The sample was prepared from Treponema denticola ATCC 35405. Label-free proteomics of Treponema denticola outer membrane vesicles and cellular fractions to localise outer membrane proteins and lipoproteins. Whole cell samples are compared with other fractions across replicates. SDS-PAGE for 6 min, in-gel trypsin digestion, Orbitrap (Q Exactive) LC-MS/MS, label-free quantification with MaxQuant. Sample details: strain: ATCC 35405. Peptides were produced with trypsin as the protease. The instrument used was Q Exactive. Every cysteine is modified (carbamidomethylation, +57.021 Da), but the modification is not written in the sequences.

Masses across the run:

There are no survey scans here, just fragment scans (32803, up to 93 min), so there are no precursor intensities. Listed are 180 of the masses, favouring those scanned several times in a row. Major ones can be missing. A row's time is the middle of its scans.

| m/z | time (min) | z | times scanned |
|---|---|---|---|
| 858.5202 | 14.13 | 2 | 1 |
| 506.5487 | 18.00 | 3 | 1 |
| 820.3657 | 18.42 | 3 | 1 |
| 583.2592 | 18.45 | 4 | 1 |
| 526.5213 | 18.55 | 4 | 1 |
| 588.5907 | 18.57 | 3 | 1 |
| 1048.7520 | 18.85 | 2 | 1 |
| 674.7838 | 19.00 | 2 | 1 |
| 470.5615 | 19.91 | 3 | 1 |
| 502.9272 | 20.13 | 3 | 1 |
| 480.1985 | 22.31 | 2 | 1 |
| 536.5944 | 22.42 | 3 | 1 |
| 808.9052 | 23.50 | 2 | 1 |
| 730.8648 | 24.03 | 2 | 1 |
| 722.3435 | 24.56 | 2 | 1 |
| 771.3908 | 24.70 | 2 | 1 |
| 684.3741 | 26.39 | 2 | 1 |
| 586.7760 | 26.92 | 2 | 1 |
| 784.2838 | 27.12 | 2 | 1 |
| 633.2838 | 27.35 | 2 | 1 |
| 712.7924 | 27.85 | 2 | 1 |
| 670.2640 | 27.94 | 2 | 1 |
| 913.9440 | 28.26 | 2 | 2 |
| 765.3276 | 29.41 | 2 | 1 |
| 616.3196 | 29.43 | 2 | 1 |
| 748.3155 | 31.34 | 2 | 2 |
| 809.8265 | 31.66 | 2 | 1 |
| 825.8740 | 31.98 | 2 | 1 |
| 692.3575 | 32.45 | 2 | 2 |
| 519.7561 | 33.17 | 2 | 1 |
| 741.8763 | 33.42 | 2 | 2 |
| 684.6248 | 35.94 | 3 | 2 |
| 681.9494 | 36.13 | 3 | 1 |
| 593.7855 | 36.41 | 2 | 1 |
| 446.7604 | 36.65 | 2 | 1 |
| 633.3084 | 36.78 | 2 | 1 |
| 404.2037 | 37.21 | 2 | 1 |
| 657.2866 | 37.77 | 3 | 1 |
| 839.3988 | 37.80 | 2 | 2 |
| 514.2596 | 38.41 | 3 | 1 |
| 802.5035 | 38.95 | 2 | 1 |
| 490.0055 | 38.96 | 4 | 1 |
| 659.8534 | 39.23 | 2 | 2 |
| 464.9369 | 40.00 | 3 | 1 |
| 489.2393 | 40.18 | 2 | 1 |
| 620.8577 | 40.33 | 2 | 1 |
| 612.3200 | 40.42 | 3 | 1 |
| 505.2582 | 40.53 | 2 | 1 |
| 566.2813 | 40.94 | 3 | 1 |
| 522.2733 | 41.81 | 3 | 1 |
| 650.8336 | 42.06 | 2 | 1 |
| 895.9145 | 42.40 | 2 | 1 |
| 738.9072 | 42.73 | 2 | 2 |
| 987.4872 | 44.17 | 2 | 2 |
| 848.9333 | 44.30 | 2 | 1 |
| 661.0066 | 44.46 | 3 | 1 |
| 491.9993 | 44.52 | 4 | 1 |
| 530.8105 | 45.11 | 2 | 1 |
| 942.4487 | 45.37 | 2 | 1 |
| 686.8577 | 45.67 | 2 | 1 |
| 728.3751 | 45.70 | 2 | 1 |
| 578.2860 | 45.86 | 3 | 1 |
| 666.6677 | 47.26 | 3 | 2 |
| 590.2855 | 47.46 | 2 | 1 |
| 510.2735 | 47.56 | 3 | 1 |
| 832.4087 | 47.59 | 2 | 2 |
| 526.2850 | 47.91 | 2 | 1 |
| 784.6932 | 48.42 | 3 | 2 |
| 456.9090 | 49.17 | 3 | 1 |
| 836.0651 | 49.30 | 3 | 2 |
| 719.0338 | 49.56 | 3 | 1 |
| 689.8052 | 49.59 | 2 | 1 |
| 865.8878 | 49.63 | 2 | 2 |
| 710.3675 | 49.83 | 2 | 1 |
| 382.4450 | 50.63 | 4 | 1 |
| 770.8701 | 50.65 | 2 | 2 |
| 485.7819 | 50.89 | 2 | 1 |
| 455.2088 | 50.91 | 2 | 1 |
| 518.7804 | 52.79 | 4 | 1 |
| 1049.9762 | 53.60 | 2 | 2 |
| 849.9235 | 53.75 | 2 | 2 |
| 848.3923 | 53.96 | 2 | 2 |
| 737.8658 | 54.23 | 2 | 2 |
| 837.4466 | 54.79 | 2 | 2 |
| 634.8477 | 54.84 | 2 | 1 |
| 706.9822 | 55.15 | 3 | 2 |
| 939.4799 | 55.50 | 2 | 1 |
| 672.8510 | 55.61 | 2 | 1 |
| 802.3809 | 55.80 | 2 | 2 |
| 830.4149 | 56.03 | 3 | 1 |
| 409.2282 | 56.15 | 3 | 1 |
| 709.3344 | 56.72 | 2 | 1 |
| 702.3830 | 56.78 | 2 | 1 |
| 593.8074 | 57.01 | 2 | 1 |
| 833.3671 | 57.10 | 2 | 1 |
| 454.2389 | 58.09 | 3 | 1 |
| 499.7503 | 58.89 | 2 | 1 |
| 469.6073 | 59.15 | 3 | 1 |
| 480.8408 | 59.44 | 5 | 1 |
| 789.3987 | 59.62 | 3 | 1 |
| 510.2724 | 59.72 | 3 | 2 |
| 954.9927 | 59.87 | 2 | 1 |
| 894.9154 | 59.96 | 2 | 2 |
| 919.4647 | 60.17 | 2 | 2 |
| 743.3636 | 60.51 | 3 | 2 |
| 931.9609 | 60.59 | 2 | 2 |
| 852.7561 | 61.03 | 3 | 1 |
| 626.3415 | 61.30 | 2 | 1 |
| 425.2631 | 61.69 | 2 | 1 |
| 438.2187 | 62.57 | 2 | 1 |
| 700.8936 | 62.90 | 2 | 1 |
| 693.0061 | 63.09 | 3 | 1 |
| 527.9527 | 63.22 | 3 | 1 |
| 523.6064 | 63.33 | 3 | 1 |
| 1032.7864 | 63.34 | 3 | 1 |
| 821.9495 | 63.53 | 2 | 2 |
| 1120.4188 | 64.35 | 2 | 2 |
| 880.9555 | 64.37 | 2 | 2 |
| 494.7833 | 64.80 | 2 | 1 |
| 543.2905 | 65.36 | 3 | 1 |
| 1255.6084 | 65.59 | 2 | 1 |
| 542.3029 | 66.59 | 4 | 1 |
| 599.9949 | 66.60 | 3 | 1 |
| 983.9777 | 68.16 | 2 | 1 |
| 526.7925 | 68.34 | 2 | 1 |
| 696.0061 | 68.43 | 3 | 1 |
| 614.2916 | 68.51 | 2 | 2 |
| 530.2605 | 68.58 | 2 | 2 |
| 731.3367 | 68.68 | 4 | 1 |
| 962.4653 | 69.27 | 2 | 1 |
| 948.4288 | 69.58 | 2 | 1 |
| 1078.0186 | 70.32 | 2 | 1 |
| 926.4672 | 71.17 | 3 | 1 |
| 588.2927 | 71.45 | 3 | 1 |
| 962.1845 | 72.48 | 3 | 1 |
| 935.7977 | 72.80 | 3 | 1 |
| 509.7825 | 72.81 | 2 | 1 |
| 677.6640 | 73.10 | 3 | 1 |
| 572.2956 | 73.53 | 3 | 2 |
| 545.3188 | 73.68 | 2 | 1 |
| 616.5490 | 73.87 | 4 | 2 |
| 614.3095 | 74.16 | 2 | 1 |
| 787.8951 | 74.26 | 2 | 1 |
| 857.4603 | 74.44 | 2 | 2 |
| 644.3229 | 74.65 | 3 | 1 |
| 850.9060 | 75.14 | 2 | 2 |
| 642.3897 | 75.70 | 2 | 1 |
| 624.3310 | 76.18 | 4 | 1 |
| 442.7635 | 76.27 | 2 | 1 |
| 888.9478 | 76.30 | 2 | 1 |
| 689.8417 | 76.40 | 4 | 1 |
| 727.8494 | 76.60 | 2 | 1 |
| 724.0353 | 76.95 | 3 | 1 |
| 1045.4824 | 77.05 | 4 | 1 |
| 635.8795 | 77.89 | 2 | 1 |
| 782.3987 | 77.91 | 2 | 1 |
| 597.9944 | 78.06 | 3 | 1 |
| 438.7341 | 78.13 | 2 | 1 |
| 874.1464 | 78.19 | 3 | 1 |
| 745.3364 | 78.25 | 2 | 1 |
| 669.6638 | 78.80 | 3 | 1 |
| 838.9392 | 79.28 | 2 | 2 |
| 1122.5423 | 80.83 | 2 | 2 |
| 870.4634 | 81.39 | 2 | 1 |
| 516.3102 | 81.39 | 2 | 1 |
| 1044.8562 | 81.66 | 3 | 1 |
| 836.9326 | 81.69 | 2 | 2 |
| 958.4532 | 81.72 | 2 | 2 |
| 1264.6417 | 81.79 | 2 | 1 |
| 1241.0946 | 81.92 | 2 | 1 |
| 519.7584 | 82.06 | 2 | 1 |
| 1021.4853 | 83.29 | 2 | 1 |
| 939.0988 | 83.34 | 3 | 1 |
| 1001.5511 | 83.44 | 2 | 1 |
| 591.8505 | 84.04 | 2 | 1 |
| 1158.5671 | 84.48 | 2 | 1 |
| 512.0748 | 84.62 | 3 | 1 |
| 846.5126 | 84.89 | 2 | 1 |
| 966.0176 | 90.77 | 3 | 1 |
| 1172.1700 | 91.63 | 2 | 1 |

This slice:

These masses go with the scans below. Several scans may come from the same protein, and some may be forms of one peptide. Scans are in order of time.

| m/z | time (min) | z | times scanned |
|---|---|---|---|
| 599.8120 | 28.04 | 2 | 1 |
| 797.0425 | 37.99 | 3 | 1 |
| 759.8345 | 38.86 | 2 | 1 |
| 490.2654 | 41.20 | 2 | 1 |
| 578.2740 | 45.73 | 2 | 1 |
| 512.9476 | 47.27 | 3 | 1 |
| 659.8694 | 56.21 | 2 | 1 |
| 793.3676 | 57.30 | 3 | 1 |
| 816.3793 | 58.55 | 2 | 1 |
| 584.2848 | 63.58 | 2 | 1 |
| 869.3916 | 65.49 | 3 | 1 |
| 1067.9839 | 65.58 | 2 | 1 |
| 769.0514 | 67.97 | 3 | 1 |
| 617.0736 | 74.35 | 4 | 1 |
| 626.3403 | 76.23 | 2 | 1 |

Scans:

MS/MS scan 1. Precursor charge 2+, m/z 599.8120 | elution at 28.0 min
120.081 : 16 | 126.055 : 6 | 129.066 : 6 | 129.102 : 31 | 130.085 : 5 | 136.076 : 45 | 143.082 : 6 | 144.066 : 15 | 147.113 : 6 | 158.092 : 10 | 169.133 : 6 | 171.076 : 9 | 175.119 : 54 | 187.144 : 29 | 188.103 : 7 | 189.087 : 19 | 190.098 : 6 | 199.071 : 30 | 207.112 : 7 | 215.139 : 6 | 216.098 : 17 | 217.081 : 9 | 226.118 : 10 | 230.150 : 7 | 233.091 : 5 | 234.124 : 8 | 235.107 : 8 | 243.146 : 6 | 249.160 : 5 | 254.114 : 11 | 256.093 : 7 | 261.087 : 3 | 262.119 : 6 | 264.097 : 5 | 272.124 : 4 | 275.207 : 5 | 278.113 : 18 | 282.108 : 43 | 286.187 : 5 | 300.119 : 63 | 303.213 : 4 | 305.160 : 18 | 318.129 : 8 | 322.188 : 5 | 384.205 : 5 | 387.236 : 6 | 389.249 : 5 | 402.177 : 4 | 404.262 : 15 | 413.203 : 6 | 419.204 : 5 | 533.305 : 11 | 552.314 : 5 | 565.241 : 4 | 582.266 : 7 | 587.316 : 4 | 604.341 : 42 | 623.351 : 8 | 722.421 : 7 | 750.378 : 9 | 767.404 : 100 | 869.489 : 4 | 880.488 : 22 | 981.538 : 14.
Call: DTTIYAETKR selected as M+1
Confidence: near certain, 99%
Marked peaks:
- 136.076: imm Y
- 158.092: y1-NH3
- 175.119: y1
- 187.144: internal TI-CO
- 189.087: a2
- 199.071: b2-H2O
- 207.112: internal YA-CO
- 215.139: internal TI
- 217.081: b2
- 230.150: internal TK
- 235.107: internal YA
- 286.187: y2-NH3
- 300.119: b3-H2O
- 303.213: y2
- 318.129: b3
- 384.205: y6(2+)
- 387.236: y3-NH3
- 404.262: y3
- 413.203: b4-H2O
- 533.305: y4
- 587.316: y5-NH3
- 604.341: y5
- 750.378: y6-NH3
- 767.404: y6
- 880.488: y7
- 981.538: y8

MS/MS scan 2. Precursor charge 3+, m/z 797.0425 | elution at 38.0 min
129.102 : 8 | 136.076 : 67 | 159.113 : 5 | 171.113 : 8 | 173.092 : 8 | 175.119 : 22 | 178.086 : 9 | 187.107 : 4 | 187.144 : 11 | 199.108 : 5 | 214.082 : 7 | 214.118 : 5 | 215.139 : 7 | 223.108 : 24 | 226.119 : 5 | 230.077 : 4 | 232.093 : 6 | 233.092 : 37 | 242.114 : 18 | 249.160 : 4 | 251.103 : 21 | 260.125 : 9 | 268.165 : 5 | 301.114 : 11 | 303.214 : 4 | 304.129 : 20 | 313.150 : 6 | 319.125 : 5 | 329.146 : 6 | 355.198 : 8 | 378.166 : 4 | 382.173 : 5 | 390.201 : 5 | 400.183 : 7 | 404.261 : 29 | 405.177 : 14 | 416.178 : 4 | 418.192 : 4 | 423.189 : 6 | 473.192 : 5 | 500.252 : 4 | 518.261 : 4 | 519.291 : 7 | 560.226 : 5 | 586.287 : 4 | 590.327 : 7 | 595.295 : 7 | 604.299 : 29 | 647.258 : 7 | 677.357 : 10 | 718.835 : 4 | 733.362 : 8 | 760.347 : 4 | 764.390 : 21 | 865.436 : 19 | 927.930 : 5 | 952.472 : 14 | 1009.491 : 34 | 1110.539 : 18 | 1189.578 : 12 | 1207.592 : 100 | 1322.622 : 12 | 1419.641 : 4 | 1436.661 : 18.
Call: YSATLSSGSVNDPTGSTSSADTKR
Confidence: near certain, 99%
Marked peaks:
- 136.076: imm Y
- 159.113: internal SV-CO
- 171.113: internal PT-CO
- 173.092: internal AT
- 175.119: y1
- 187.107: internal SV
- 187.144: internal TL-CO
- 199.108: internal PT
- 214.082: internal SSG-H2O
- 214.118: internal VN
- 215.139: internal TL
- 223.108: a2
- 230.077: internal ND
- 232.093: internal SSG
- 233.092: b2-H2O
- 242.114: internal SAT-H2O
- 251.103: b2
- 260.125: internal SAT
- 303.214: y2
- 304.129: b3-H2O
- 319.125: internal SSGS
- 329.146: internal VND
- 404.261: y3
- 405.177: b4-H2O
- 416.178: internal SVND
- 423.189: b4
- 518.261: b5-H2O
- 519.291: y4
- 590.327: y5
- 595.295: y12-H2O(2+)
- 604.299: y12(2+)
- 677.357: y6
- 718.835: y14(2+)
- 764.390: y7
- 865.436: y8
- 952.472: y9
- 1009.491: y10
- 1110.539: y11
- 1189.578: y12-H2O
- 1207.592: y12
- 1322.622: y13
- 1419.641: b15-H2O
- 1436.661: y14

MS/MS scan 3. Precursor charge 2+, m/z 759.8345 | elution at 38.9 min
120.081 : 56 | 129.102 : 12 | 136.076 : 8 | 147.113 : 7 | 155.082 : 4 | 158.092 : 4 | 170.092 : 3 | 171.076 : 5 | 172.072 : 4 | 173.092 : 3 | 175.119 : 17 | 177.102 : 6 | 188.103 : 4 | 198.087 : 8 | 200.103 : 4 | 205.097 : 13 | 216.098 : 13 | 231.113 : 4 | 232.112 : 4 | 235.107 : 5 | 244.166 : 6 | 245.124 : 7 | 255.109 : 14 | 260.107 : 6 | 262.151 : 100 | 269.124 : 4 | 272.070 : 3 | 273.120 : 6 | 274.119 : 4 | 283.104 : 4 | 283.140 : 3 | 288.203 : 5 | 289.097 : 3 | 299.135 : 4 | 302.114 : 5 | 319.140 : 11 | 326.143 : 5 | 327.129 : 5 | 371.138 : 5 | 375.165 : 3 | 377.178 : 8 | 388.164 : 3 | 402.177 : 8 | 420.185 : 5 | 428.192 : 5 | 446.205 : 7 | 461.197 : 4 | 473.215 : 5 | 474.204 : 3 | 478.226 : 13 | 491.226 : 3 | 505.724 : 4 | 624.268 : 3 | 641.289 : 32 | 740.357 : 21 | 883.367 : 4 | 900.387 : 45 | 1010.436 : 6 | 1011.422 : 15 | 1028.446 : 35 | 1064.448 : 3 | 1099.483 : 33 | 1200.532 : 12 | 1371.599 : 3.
Call: FGNTAQCVYTDSR
Confidence: near certain, 99%
Marked peaks:
- 120.081: imm F
- 136.076: imm Y
- 155.082: internal TA-H2O
- 158.092: y1-NH3
- 172.072: internal GN
- 173.092: internal TA
- 175.119: y1
- 177.102: a2
- 188.103: internal NT-CO
- 198.087: internal NT-H2O
- 200.103: internal AQ
- 205.097: b2
- 216.098: internal NT
- 232.112: internal CV-CO
- 245.124: y2-NH3
- 255.109: internal GNT-H2O
- 260.107: internal CV
- 262.151: y2
- 273.120: internal GNT
- 289.097: internal QC
- 302.114: b3-NH3
- 319.140: b3
- 377.178: y3
- 388.164: internal QCV
- 402.177: b4-H2O
- 420.185: b4
- 461.197: y4-NH3
- 473.215: b5-H2O
- 478.226: y4
- 491.226: b5
- 505.724: y8-H2O(2+)
- 624.268: y5-NH3
- 641.289: y5
- 740.357: y6
- 883.367: y7-NH3
- 900.387: y7
- 1010.436: y8-H2O
- 1011.422: y8-NH3
- 1028.446: y8
- 1099.483: y9
- 1200.532: y10
- 1371.599: y12

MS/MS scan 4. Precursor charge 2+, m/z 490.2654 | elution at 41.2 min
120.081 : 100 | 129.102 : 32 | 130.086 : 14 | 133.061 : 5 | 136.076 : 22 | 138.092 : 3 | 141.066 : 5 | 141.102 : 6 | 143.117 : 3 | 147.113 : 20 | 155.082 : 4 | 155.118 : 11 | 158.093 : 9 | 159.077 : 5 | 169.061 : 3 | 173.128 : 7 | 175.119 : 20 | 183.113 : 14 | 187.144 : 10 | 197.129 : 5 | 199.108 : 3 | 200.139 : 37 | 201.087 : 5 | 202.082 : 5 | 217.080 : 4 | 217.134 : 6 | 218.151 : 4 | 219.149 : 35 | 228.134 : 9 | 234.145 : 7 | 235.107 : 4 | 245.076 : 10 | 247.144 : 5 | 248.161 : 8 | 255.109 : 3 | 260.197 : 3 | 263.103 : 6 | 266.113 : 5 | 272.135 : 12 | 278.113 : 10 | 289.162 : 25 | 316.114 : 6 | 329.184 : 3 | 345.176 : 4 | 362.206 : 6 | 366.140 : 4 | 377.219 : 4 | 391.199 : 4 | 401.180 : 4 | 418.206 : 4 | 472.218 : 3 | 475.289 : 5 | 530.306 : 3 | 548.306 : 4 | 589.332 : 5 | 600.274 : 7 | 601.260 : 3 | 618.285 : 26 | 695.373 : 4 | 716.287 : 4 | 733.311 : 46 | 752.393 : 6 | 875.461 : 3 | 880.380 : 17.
Call: NLYNLNTK
Confidence: near certain, 99%
Marked peaks:
- 129.102: y1-H2O
- 130.086: y1-NH3
- 136.076: imm Y
- 147.113: y1
- 200.139: a2
- 228.134: b2
- 248.161: y2
- 329.184: internal LNT
- 345.176: y3-NH3
- 362.206: y3
- 391.199: b3
- 475.289: y4
- 589.332: y5
- 752.393: y6

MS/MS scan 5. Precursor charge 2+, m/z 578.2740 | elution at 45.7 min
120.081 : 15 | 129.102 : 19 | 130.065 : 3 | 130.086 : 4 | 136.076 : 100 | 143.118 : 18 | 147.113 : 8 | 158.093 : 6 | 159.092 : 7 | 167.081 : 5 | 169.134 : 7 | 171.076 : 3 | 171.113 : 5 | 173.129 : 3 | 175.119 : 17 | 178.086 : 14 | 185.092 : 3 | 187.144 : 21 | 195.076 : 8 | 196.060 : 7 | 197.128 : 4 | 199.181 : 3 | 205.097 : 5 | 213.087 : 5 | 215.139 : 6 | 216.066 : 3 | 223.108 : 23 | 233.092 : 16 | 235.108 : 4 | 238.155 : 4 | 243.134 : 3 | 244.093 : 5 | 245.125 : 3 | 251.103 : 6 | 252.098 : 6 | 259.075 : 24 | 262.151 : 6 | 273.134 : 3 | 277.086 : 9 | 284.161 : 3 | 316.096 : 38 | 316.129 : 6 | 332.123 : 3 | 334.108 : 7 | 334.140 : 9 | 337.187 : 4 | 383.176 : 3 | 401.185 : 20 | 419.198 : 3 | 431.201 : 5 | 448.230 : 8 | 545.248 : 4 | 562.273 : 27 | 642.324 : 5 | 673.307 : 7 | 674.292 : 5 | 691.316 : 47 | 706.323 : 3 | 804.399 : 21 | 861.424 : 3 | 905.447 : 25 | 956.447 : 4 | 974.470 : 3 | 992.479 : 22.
Call: YSTIENWSR
Confidence: near certain, 99%
Marked peaks:
- 136.076: imm Y
- 158.093: y1-NH3
- 159.092: imm W
- 175.119: y1
- 187.144: internal TI-CO
- 197.128: internal TI-H2O
- 215.139: internal TI
- 223.108: a2
- 233.092: b2-H2O
- 243.134: internal IE
- 244.093: internal EN
- 245.125: y2-NH3
- 251.103: b2
- 262.151: y2
- 334.140: b3-H2O
- 431.201: y3-NH3
- 448.230: y3
- 545.248: y4-NH3
- 562.273: y4
- 673.307: y5-H2O
- 674.292: y5-NH3
- 691.316: y5
- 804.399: y6
- 905.447: y7
- 974.470: y8-H2O
- 992.479: y8

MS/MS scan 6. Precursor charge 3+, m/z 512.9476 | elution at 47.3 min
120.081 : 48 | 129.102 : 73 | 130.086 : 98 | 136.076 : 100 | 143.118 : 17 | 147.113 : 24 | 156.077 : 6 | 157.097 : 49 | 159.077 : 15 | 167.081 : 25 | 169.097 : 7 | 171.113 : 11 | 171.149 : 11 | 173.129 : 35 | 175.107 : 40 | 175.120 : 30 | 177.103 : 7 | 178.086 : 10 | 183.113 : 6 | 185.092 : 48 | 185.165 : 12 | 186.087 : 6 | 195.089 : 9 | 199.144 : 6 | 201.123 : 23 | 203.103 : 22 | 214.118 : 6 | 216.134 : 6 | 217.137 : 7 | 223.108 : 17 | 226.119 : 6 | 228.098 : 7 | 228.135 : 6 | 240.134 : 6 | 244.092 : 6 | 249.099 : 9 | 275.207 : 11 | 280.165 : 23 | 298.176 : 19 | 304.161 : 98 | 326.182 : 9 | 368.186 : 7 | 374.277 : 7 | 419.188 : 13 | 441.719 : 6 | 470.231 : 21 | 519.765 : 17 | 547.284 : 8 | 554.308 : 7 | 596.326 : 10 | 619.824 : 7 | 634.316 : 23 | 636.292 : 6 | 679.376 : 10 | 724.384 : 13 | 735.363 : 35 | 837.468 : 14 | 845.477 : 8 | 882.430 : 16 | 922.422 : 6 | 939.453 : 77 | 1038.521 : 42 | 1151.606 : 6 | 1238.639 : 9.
Call: YSTGLGLNEEVVKK
Confidence: likely, 70%
Marked peaks:
- 129.102: y1-H2O
- 130.086: y1-NH3
- 136.076: imm Y
- 147.113: y1
- 223.108: a2
- 275.207: y2
- 374.277: y3
- 845.477: y7

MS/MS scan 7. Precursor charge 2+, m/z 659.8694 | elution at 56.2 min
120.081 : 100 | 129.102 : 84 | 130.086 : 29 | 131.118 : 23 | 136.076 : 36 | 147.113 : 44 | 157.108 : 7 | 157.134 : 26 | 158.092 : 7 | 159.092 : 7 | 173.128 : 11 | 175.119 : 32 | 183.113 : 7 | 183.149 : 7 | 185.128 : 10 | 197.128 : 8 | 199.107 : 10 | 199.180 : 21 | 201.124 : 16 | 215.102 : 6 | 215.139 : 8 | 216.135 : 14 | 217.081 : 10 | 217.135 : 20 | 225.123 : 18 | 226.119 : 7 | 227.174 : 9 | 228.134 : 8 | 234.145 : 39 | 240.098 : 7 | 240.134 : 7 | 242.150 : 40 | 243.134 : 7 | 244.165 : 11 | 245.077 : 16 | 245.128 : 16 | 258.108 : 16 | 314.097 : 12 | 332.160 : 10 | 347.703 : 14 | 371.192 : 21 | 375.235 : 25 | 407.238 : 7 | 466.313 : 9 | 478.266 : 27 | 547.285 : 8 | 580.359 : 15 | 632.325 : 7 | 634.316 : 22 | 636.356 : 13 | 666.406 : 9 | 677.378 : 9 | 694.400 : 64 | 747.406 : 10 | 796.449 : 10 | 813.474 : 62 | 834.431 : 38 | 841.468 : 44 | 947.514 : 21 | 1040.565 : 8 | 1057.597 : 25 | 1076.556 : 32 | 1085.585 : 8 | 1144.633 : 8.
Call: RPLVNNFPFSK
Confidence: near certain, 99%
Marked peaks:
- 120.081: imm F
- 129.102: y1-H2O
- 130.086: y1-NH3
- 147.113: y1
- 216.135: y2-H2O
- 234.145: y2
- 332.160: internal PFS
- 347.703: b6(2+)
- 466.313: b4
- 478.266: y4
- 580.359: b5
- 666.406: a6
- 677.378: b6-NH3
- 694.400: b6
- 813.474: a7
- 841.468: b7
- 1057.597: a9
- 1085.585: b9

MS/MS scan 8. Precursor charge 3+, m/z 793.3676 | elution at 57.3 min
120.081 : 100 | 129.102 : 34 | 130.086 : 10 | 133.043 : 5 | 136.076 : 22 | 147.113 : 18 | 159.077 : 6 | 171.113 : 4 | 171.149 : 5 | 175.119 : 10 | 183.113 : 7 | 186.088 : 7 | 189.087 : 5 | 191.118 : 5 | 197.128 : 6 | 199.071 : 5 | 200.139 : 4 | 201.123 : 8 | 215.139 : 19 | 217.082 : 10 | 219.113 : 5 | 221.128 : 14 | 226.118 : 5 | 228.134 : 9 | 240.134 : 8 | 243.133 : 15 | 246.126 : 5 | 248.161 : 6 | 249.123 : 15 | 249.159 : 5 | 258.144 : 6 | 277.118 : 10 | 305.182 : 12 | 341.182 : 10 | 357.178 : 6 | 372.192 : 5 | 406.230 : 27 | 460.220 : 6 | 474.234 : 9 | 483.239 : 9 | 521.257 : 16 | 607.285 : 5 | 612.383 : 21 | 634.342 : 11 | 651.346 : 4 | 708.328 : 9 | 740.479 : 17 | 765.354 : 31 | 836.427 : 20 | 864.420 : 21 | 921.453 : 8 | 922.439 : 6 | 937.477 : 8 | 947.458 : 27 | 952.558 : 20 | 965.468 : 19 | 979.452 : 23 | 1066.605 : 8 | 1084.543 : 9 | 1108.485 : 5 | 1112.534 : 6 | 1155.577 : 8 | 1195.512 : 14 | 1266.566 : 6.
Call: SRSEFTGVTFASEGQCLDTGTK
Confidence: near certain, 99%
Marked peaks:
- 120.081: imm F
- 129.102: y1-H2O
- 130.086: y1-NH3
- 133.043: imm C(cam)
- 147.113: y1
- 159.077: internal TG
- 183.113: internal VT-H2O
- 186.088: internal GQ
- 189.087: internal SE-CO
- 191.118: internal FA-CO
- 199.071: internal SE-H2O
- 201.123: internal VT
- 217.082: internal SE
- 219.113: internal FA
- 221.128: internal FT-CO
- 240.134: internal TGV-H2O
- 248.161: y2
- 249.123: internal FT
- 258.144: internal TGV
- 277.118: internal EF
- 305.182: y3
- 406.230: y4
- 460.220: b4
- 474.234: b9-H2O(2+)
- 483.239: b9(2+)
- 521.257: y5
- 607.285: b5
- 634.342: y6
- 708.328: b6
- 765.354: b7
- 836.427: a8
- 864.420: b8
- 922.439: y8
- 937.477: a9
- 947.458: b9-H2O
- 965.468: b9
- 979.452: y9
- 1084.543: a10
- 1108.485: y10
- 1112.534: b10
- 1266.566: y12

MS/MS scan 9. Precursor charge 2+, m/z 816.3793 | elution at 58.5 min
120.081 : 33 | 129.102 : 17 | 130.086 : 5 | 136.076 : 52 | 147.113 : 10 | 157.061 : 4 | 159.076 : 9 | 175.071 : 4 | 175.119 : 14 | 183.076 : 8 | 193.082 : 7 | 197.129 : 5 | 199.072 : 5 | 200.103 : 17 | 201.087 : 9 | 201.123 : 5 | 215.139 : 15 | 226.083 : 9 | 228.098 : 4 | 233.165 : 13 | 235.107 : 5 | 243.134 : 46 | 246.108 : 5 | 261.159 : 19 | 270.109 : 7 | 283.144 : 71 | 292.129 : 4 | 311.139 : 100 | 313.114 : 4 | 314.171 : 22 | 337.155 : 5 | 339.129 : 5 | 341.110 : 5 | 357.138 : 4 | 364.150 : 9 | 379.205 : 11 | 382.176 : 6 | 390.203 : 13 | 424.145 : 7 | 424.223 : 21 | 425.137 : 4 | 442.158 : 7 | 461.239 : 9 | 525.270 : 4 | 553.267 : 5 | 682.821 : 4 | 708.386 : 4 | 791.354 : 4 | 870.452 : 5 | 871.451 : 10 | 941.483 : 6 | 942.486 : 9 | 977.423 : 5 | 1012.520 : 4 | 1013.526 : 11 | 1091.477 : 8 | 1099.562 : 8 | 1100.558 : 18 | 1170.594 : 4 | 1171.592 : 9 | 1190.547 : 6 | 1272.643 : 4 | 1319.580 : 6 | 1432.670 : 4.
Call: ENDTASAAYQSIGFR selected as M+2
Confidence: very likely, 90%
Marked peaks:
- 120.081: imm F
- 136.076: imm Y
- 175.119: y1
- 226.083: b2-H2O
- 341.110: b3-H2O
- 379.205: y3
- 442.158: b4-H2O
- 870.452: y7
- 871.451: y7 iso1
- 941.483: y8
- 942.486: y8 iso1
- 1012.520: y9
- 1013.526: y9 iso1
- 1099.562: y10
- 1100.558: y10 iso1
- 1170.594: y11
- 1171.592: y11 iso1

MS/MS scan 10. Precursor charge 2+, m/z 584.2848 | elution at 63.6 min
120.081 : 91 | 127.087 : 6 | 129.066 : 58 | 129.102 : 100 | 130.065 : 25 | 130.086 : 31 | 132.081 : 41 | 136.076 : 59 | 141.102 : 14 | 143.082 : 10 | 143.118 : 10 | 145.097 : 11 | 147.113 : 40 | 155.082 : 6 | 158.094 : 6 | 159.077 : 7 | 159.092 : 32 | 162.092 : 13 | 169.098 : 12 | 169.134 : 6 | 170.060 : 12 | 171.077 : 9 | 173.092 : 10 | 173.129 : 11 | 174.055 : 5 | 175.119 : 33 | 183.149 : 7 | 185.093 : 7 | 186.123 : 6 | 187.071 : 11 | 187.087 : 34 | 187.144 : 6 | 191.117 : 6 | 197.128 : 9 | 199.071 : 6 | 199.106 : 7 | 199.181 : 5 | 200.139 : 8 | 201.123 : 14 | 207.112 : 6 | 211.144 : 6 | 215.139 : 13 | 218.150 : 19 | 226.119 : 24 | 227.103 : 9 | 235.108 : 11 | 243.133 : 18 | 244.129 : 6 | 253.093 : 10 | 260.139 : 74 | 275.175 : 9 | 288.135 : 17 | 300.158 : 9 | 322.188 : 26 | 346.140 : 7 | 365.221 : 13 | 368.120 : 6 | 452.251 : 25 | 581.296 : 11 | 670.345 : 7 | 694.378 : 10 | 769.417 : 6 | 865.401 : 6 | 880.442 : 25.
Call: TWGEIESFAK
Confidence: very likely, 90%
Marked peaks:
- 120.081: imm F
- 129.102: y1-H2O
- 130.086: y1-NH3
- 147.113: y1
- 159.092: imm W
- 200.139: y2-H2O
- 201.123: y2-NH3
- 218.150: y2
- 260.139: a2
- 288.135: b2
- 300.158: internal GEI
- 365.221: y3
- 452.251: y4
- 581.296: y5
- 694.378: y6
- 880.442: y8

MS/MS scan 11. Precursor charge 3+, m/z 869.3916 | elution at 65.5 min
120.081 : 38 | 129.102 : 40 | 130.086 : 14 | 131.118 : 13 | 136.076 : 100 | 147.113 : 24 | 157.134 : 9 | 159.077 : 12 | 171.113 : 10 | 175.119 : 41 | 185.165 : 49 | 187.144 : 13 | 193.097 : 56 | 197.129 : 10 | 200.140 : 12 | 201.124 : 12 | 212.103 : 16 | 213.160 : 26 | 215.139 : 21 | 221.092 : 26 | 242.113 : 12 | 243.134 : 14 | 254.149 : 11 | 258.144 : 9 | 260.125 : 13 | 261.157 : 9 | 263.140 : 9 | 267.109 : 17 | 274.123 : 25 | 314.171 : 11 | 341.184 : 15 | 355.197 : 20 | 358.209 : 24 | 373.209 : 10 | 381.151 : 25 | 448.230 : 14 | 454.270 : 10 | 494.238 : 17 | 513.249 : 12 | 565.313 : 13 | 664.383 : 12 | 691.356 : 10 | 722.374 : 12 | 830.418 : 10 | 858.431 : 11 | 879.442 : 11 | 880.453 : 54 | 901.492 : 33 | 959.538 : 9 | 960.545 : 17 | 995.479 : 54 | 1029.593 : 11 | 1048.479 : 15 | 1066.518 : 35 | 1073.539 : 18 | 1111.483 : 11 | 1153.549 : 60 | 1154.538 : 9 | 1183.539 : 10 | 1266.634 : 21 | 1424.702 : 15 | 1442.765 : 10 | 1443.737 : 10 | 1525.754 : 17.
Call: GYEFDYNGNTPN[Deamidated]SDKPISGVSWR selected as M+2
Confidence: toss-up, 60%
Runners-up: GYEFDYNGN[Deamidated]TPNSDKPISGVSWR selected as M+2 [long shot, 5%]
Marked peaks (top candidate):
- 120.081: imm F
- 136.076: imm Y
- 175.119: y1
- 193.097: a2
- 221.092: b2
- 258.144: internal ISG
- 341.184: internal DKP
- 355.197: internal PISG
- 448.230: y3
- 454.270: internal DKPI
- 691.356: y6
- 722.374: y13(2+)
- 858.431: y16(2+)
- 901.492: y8
- 1029.593: y9
- 1183.539: y21-H2O(2+)
- 1443.737: y13

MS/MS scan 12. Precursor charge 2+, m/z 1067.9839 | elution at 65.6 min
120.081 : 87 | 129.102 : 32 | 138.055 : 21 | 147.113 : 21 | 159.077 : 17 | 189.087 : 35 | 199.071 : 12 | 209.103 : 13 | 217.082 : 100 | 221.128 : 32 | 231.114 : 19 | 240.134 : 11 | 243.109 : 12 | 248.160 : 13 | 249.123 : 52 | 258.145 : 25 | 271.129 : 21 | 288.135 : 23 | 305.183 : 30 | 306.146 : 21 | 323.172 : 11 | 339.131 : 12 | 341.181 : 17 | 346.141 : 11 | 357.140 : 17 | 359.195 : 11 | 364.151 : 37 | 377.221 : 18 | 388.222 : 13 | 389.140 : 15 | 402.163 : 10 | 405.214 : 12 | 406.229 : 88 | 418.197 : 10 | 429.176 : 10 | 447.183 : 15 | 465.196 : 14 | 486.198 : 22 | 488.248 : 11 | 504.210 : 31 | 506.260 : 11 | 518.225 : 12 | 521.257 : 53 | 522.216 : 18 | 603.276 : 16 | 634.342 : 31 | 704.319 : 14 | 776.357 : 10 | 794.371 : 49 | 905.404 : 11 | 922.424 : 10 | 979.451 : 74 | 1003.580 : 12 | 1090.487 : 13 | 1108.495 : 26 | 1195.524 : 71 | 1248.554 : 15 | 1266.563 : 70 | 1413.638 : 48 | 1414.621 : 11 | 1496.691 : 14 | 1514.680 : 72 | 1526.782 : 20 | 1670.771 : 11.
Compared with scan 8, this peptide measures about 243.13 Da lighter. The peaks in common include scan 8's y3, y4, y5, y6, y8, y9, y10 and y12. Moved by the same mass: scan 8's b5 to 364.151 (b3 here), b6 to 465.196 (b4 here), b7 to 522.216 (b5 here).
Call: SEFTGVTFASEGQCLDTGTK
Confidence: near certain, 99%
Marked peaks:
- 120.081: imm F
- 129.102: y1-H2O
- 147.113: y1
- 159.077: internal TG
- 189.087: a2
- 199.071: b2-H2O
- 217.082: b2
- 221.128: internal FT-CO
- 231.114: internal FT-H2O
- 240.134: internal TGV-H2O
- 248.160: y2
- 249.123: internal FT
- 258.145: internal TGV
- 288.135: internal FTG-H2O
- 305.183: y3
- 306.146: internal FTG
- 346.141: b3-H2O
- 359.195: internal TGVT
- 364.151: b3
- 388.222: y4-H2O
- 402.163: internal SEGQ
- 405.214: internal FTGV
- 406.229: y4
- 447.183: b4-H2O
- 465.196: b4
- 504.210: b5-H2O
- 521.257: y5
- 522.216: b5
- 603.276: b6-H2O
- 634.342: y6
- 704.319: b7-H2O
- 776.357: y7-H2O
- 794.371: y7
- 905.404: y8-NH3
- 922.424: y8
- 979.451: y9
- 1090.487: y10-H2O
- 1108.495: y10
- 1195.524: y11
- 1248.554: y12-H2O
- 1266.563: y12
- 1413.638: y13
- 1514.680: y14
- 1670.771: y16

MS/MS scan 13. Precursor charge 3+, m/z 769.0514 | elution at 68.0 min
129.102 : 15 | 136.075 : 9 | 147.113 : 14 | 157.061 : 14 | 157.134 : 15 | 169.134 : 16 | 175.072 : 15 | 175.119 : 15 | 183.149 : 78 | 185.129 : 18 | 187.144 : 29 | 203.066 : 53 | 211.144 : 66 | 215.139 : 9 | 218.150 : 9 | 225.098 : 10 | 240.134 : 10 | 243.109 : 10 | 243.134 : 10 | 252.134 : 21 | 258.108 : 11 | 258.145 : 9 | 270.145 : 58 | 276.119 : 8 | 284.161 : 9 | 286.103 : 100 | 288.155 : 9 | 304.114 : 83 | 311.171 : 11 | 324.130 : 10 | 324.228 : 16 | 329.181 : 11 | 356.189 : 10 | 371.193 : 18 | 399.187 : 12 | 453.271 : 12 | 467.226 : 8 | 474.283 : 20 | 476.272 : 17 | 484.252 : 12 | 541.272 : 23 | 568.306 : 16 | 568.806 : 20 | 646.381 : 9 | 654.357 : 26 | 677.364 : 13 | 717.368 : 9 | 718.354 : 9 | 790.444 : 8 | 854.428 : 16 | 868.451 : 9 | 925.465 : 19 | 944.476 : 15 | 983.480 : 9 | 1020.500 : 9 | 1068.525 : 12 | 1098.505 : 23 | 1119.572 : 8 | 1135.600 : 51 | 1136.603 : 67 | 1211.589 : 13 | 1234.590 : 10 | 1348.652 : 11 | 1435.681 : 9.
Call: SDTIPIIESHIDDVDIGHEAK selected as M+1
Confidence: near certain, 99%
Marked peaks:
- 129.102: y1-H2O
- 147.113: y1
- 175.072: a2
- 203.066: b2
- 218.150: y2
- 276.119: a3
- 286.103: b3-H2O
- 304.114: b3
- 324.130: internal GHE
- 324.228: internal IPI
- 329.181: y3-H2O
- 399.187: b4-H2O
- 453.271: internal PIIE
- 467.226: y4-NH3
- 484.252: y4
- 541.272: y5
- 654.357: y6
- 677.364: internal PIIESH
- 868.451: y8
- 944.476: y17(2+)
- 983.480: y9
- 1098.505: y10
- 1211.589: y11
- 1348.652: y12
- 1435.681: y13

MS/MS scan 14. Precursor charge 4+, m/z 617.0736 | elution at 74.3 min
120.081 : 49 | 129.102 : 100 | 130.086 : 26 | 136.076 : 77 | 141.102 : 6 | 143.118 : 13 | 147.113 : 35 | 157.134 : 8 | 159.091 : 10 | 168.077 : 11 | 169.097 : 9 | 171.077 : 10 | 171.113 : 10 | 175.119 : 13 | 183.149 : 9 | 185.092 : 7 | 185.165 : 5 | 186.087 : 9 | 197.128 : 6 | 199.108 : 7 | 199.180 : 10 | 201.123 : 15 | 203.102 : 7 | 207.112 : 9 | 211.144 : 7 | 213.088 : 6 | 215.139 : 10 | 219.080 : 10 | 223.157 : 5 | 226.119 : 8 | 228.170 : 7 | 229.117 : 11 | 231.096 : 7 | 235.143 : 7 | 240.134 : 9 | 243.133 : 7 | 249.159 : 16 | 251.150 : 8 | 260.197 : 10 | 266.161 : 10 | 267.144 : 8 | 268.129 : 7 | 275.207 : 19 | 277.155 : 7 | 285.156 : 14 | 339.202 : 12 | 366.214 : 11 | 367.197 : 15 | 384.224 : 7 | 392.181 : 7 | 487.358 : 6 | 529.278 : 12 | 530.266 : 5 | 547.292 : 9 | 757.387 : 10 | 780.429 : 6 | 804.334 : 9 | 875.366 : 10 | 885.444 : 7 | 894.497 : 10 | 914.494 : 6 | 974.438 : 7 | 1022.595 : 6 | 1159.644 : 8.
Call: QGVVYLDMETAVHKYEDIVKK
Confidence: near certain, 99%
Marked peaks:
- 129.102: y1-H2O
- 130.086: y1-NH3
- 136.076: imm Y
- 147.113: y1
- 168.077: b2-H2O
- 186.087: b2
- 267.144: b3-H2O
- 268.129: b3-NH3
- 275.207: y2
- 285.156: b3
- 366.214: y6(2+)
- 367.197: b4-NH3
- 384.224: b4
- 392.181: internal YLD
- 487.358: y4
- 529.278: b5-H2O
- 530.266: b5-NH3
- 547.292: b5
- 757.387: b7-H2O
- 780.429: y13(2+)
- 894.497: y7
- 1022.595: y8
- 1159.644: y9

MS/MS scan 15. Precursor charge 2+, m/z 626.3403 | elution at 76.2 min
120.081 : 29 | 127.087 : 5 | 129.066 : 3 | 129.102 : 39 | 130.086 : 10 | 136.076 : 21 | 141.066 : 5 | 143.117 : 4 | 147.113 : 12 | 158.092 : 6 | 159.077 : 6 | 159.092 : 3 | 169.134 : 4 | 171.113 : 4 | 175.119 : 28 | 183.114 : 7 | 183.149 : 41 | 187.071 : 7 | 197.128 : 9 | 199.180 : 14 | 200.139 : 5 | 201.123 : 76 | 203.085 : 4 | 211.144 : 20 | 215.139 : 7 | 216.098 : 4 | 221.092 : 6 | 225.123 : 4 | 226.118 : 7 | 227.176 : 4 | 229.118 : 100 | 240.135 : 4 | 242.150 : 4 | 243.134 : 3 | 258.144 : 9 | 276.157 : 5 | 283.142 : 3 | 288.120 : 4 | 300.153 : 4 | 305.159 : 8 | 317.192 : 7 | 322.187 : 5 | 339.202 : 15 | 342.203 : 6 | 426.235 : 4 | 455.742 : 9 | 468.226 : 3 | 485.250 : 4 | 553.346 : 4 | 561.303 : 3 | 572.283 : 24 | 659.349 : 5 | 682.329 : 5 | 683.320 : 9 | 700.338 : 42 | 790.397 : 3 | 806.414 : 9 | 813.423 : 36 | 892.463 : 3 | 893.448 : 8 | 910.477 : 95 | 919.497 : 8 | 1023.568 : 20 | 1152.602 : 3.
Call: VELPLQSYFR
Confidence: near certain, 99%
Marked peaks:
- 120.081: imm F
- 136.076: imm Y
- 158.092: y1-NH3
- 175.119: y1
- 183.149: internal LP-CO
- 201.123: a2
- 211.144: internal LP
- 215.139: internal EL-CO
- 216.098: internal QS
- 225.123: internal EL-H2O
- 229.118: b2
- 242.150: internal LQ
- 243.134: internal EL
- 305.159: y2-NH3
- 322.187: y2
- 339.202: internal PLQ
- 342.203: b3
- 426.235: internal PLQS
- 455.742: y7(2+)
- 468.226: y3-NH3
- 485.250: y3
- 572.283: y4
- 682.329: y5-H2O
- 683.320: y5-NH3
- 700.338: y5
- 813.423: y6
- 892.463: y7-H2O
- 893.448: y7-NH3
- 910.477: y7
- 1023.568: y8
- 1152.602: y9
Probable second peptide in the scan: YGILFNIDAAR/2 at m/z 626.84, with b2 221.092, y3 317.192, y6 659.349, y7 806.414, y8 919.497

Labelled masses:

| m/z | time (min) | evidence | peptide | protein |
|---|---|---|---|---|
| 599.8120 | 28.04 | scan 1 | DTTIYAETKR selected as M+1 | Conserved domain protein (Q73NC3) |
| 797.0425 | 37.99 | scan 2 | YSATLSSGSVNDPTGSTSSADTKR | Conserved domain protein (Q73NC3) |
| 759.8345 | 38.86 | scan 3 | FGNTAQCVYTDSR | Conserved domain protein (Q73NC3) |
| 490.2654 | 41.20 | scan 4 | NLYNLNTK | sufB |
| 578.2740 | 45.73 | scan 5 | YSTIENWSR | sufB |
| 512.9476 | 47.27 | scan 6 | YSTGLGLNEEVVKK (uncertain) | sufB, if the peptide is right |
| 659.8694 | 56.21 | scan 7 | RPLVNNFPFSK | Conserved domain protein (Q73NC3) |
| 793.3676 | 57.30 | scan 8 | SRSEFTGVTFASEGQCLDTGTK | sufB |
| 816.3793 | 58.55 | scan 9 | ENDTASAAYQSIGFR selected as M+2 | Conserved domain protein (Q73NC3) |
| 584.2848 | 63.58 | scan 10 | TWGEIESFAK | Conserved domain protein (Q73NC3) |
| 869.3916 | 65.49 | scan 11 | GYEFDYNGNTPN[Deamidated]SDKPISGVSWR selected as M+2 (uncertain) | Conserved domain protein (Q73NC3), if the peptide is right |
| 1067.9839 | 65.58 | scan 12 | SEFTGVTFASEGQCLDTGTK | sufB |
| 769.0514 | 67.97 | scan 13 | SDTIPIIESHIDDVDIGHEAK selected as M+1 | sufB |
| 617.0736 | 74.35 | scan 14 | QGVVYLDMETAVHKYEDIVKK | sufB |
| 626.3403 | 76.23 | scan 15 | VELPLQSYFR | sufB |

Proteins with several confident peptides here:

- Scans 1, 2, 3, 7, 9 and 10: 6 peptides of Conserved domain protein (TDE_1232, Q73NC3). These scans cover residues 18-27, 131-151, 336-348, 493-516 and 540-554 of its 559 residues. Scan 11 may belong here too.
- Scans 4, 5, 8, 12, 13, 14 and 15: 7 peptides of FeS assembly protein SufB (sufB, Q73PX8). These scans cover residues 162-182, 217-226, 281-297, 332-353 and 409-429 of its 488 residues. Scan 6 may belong here too.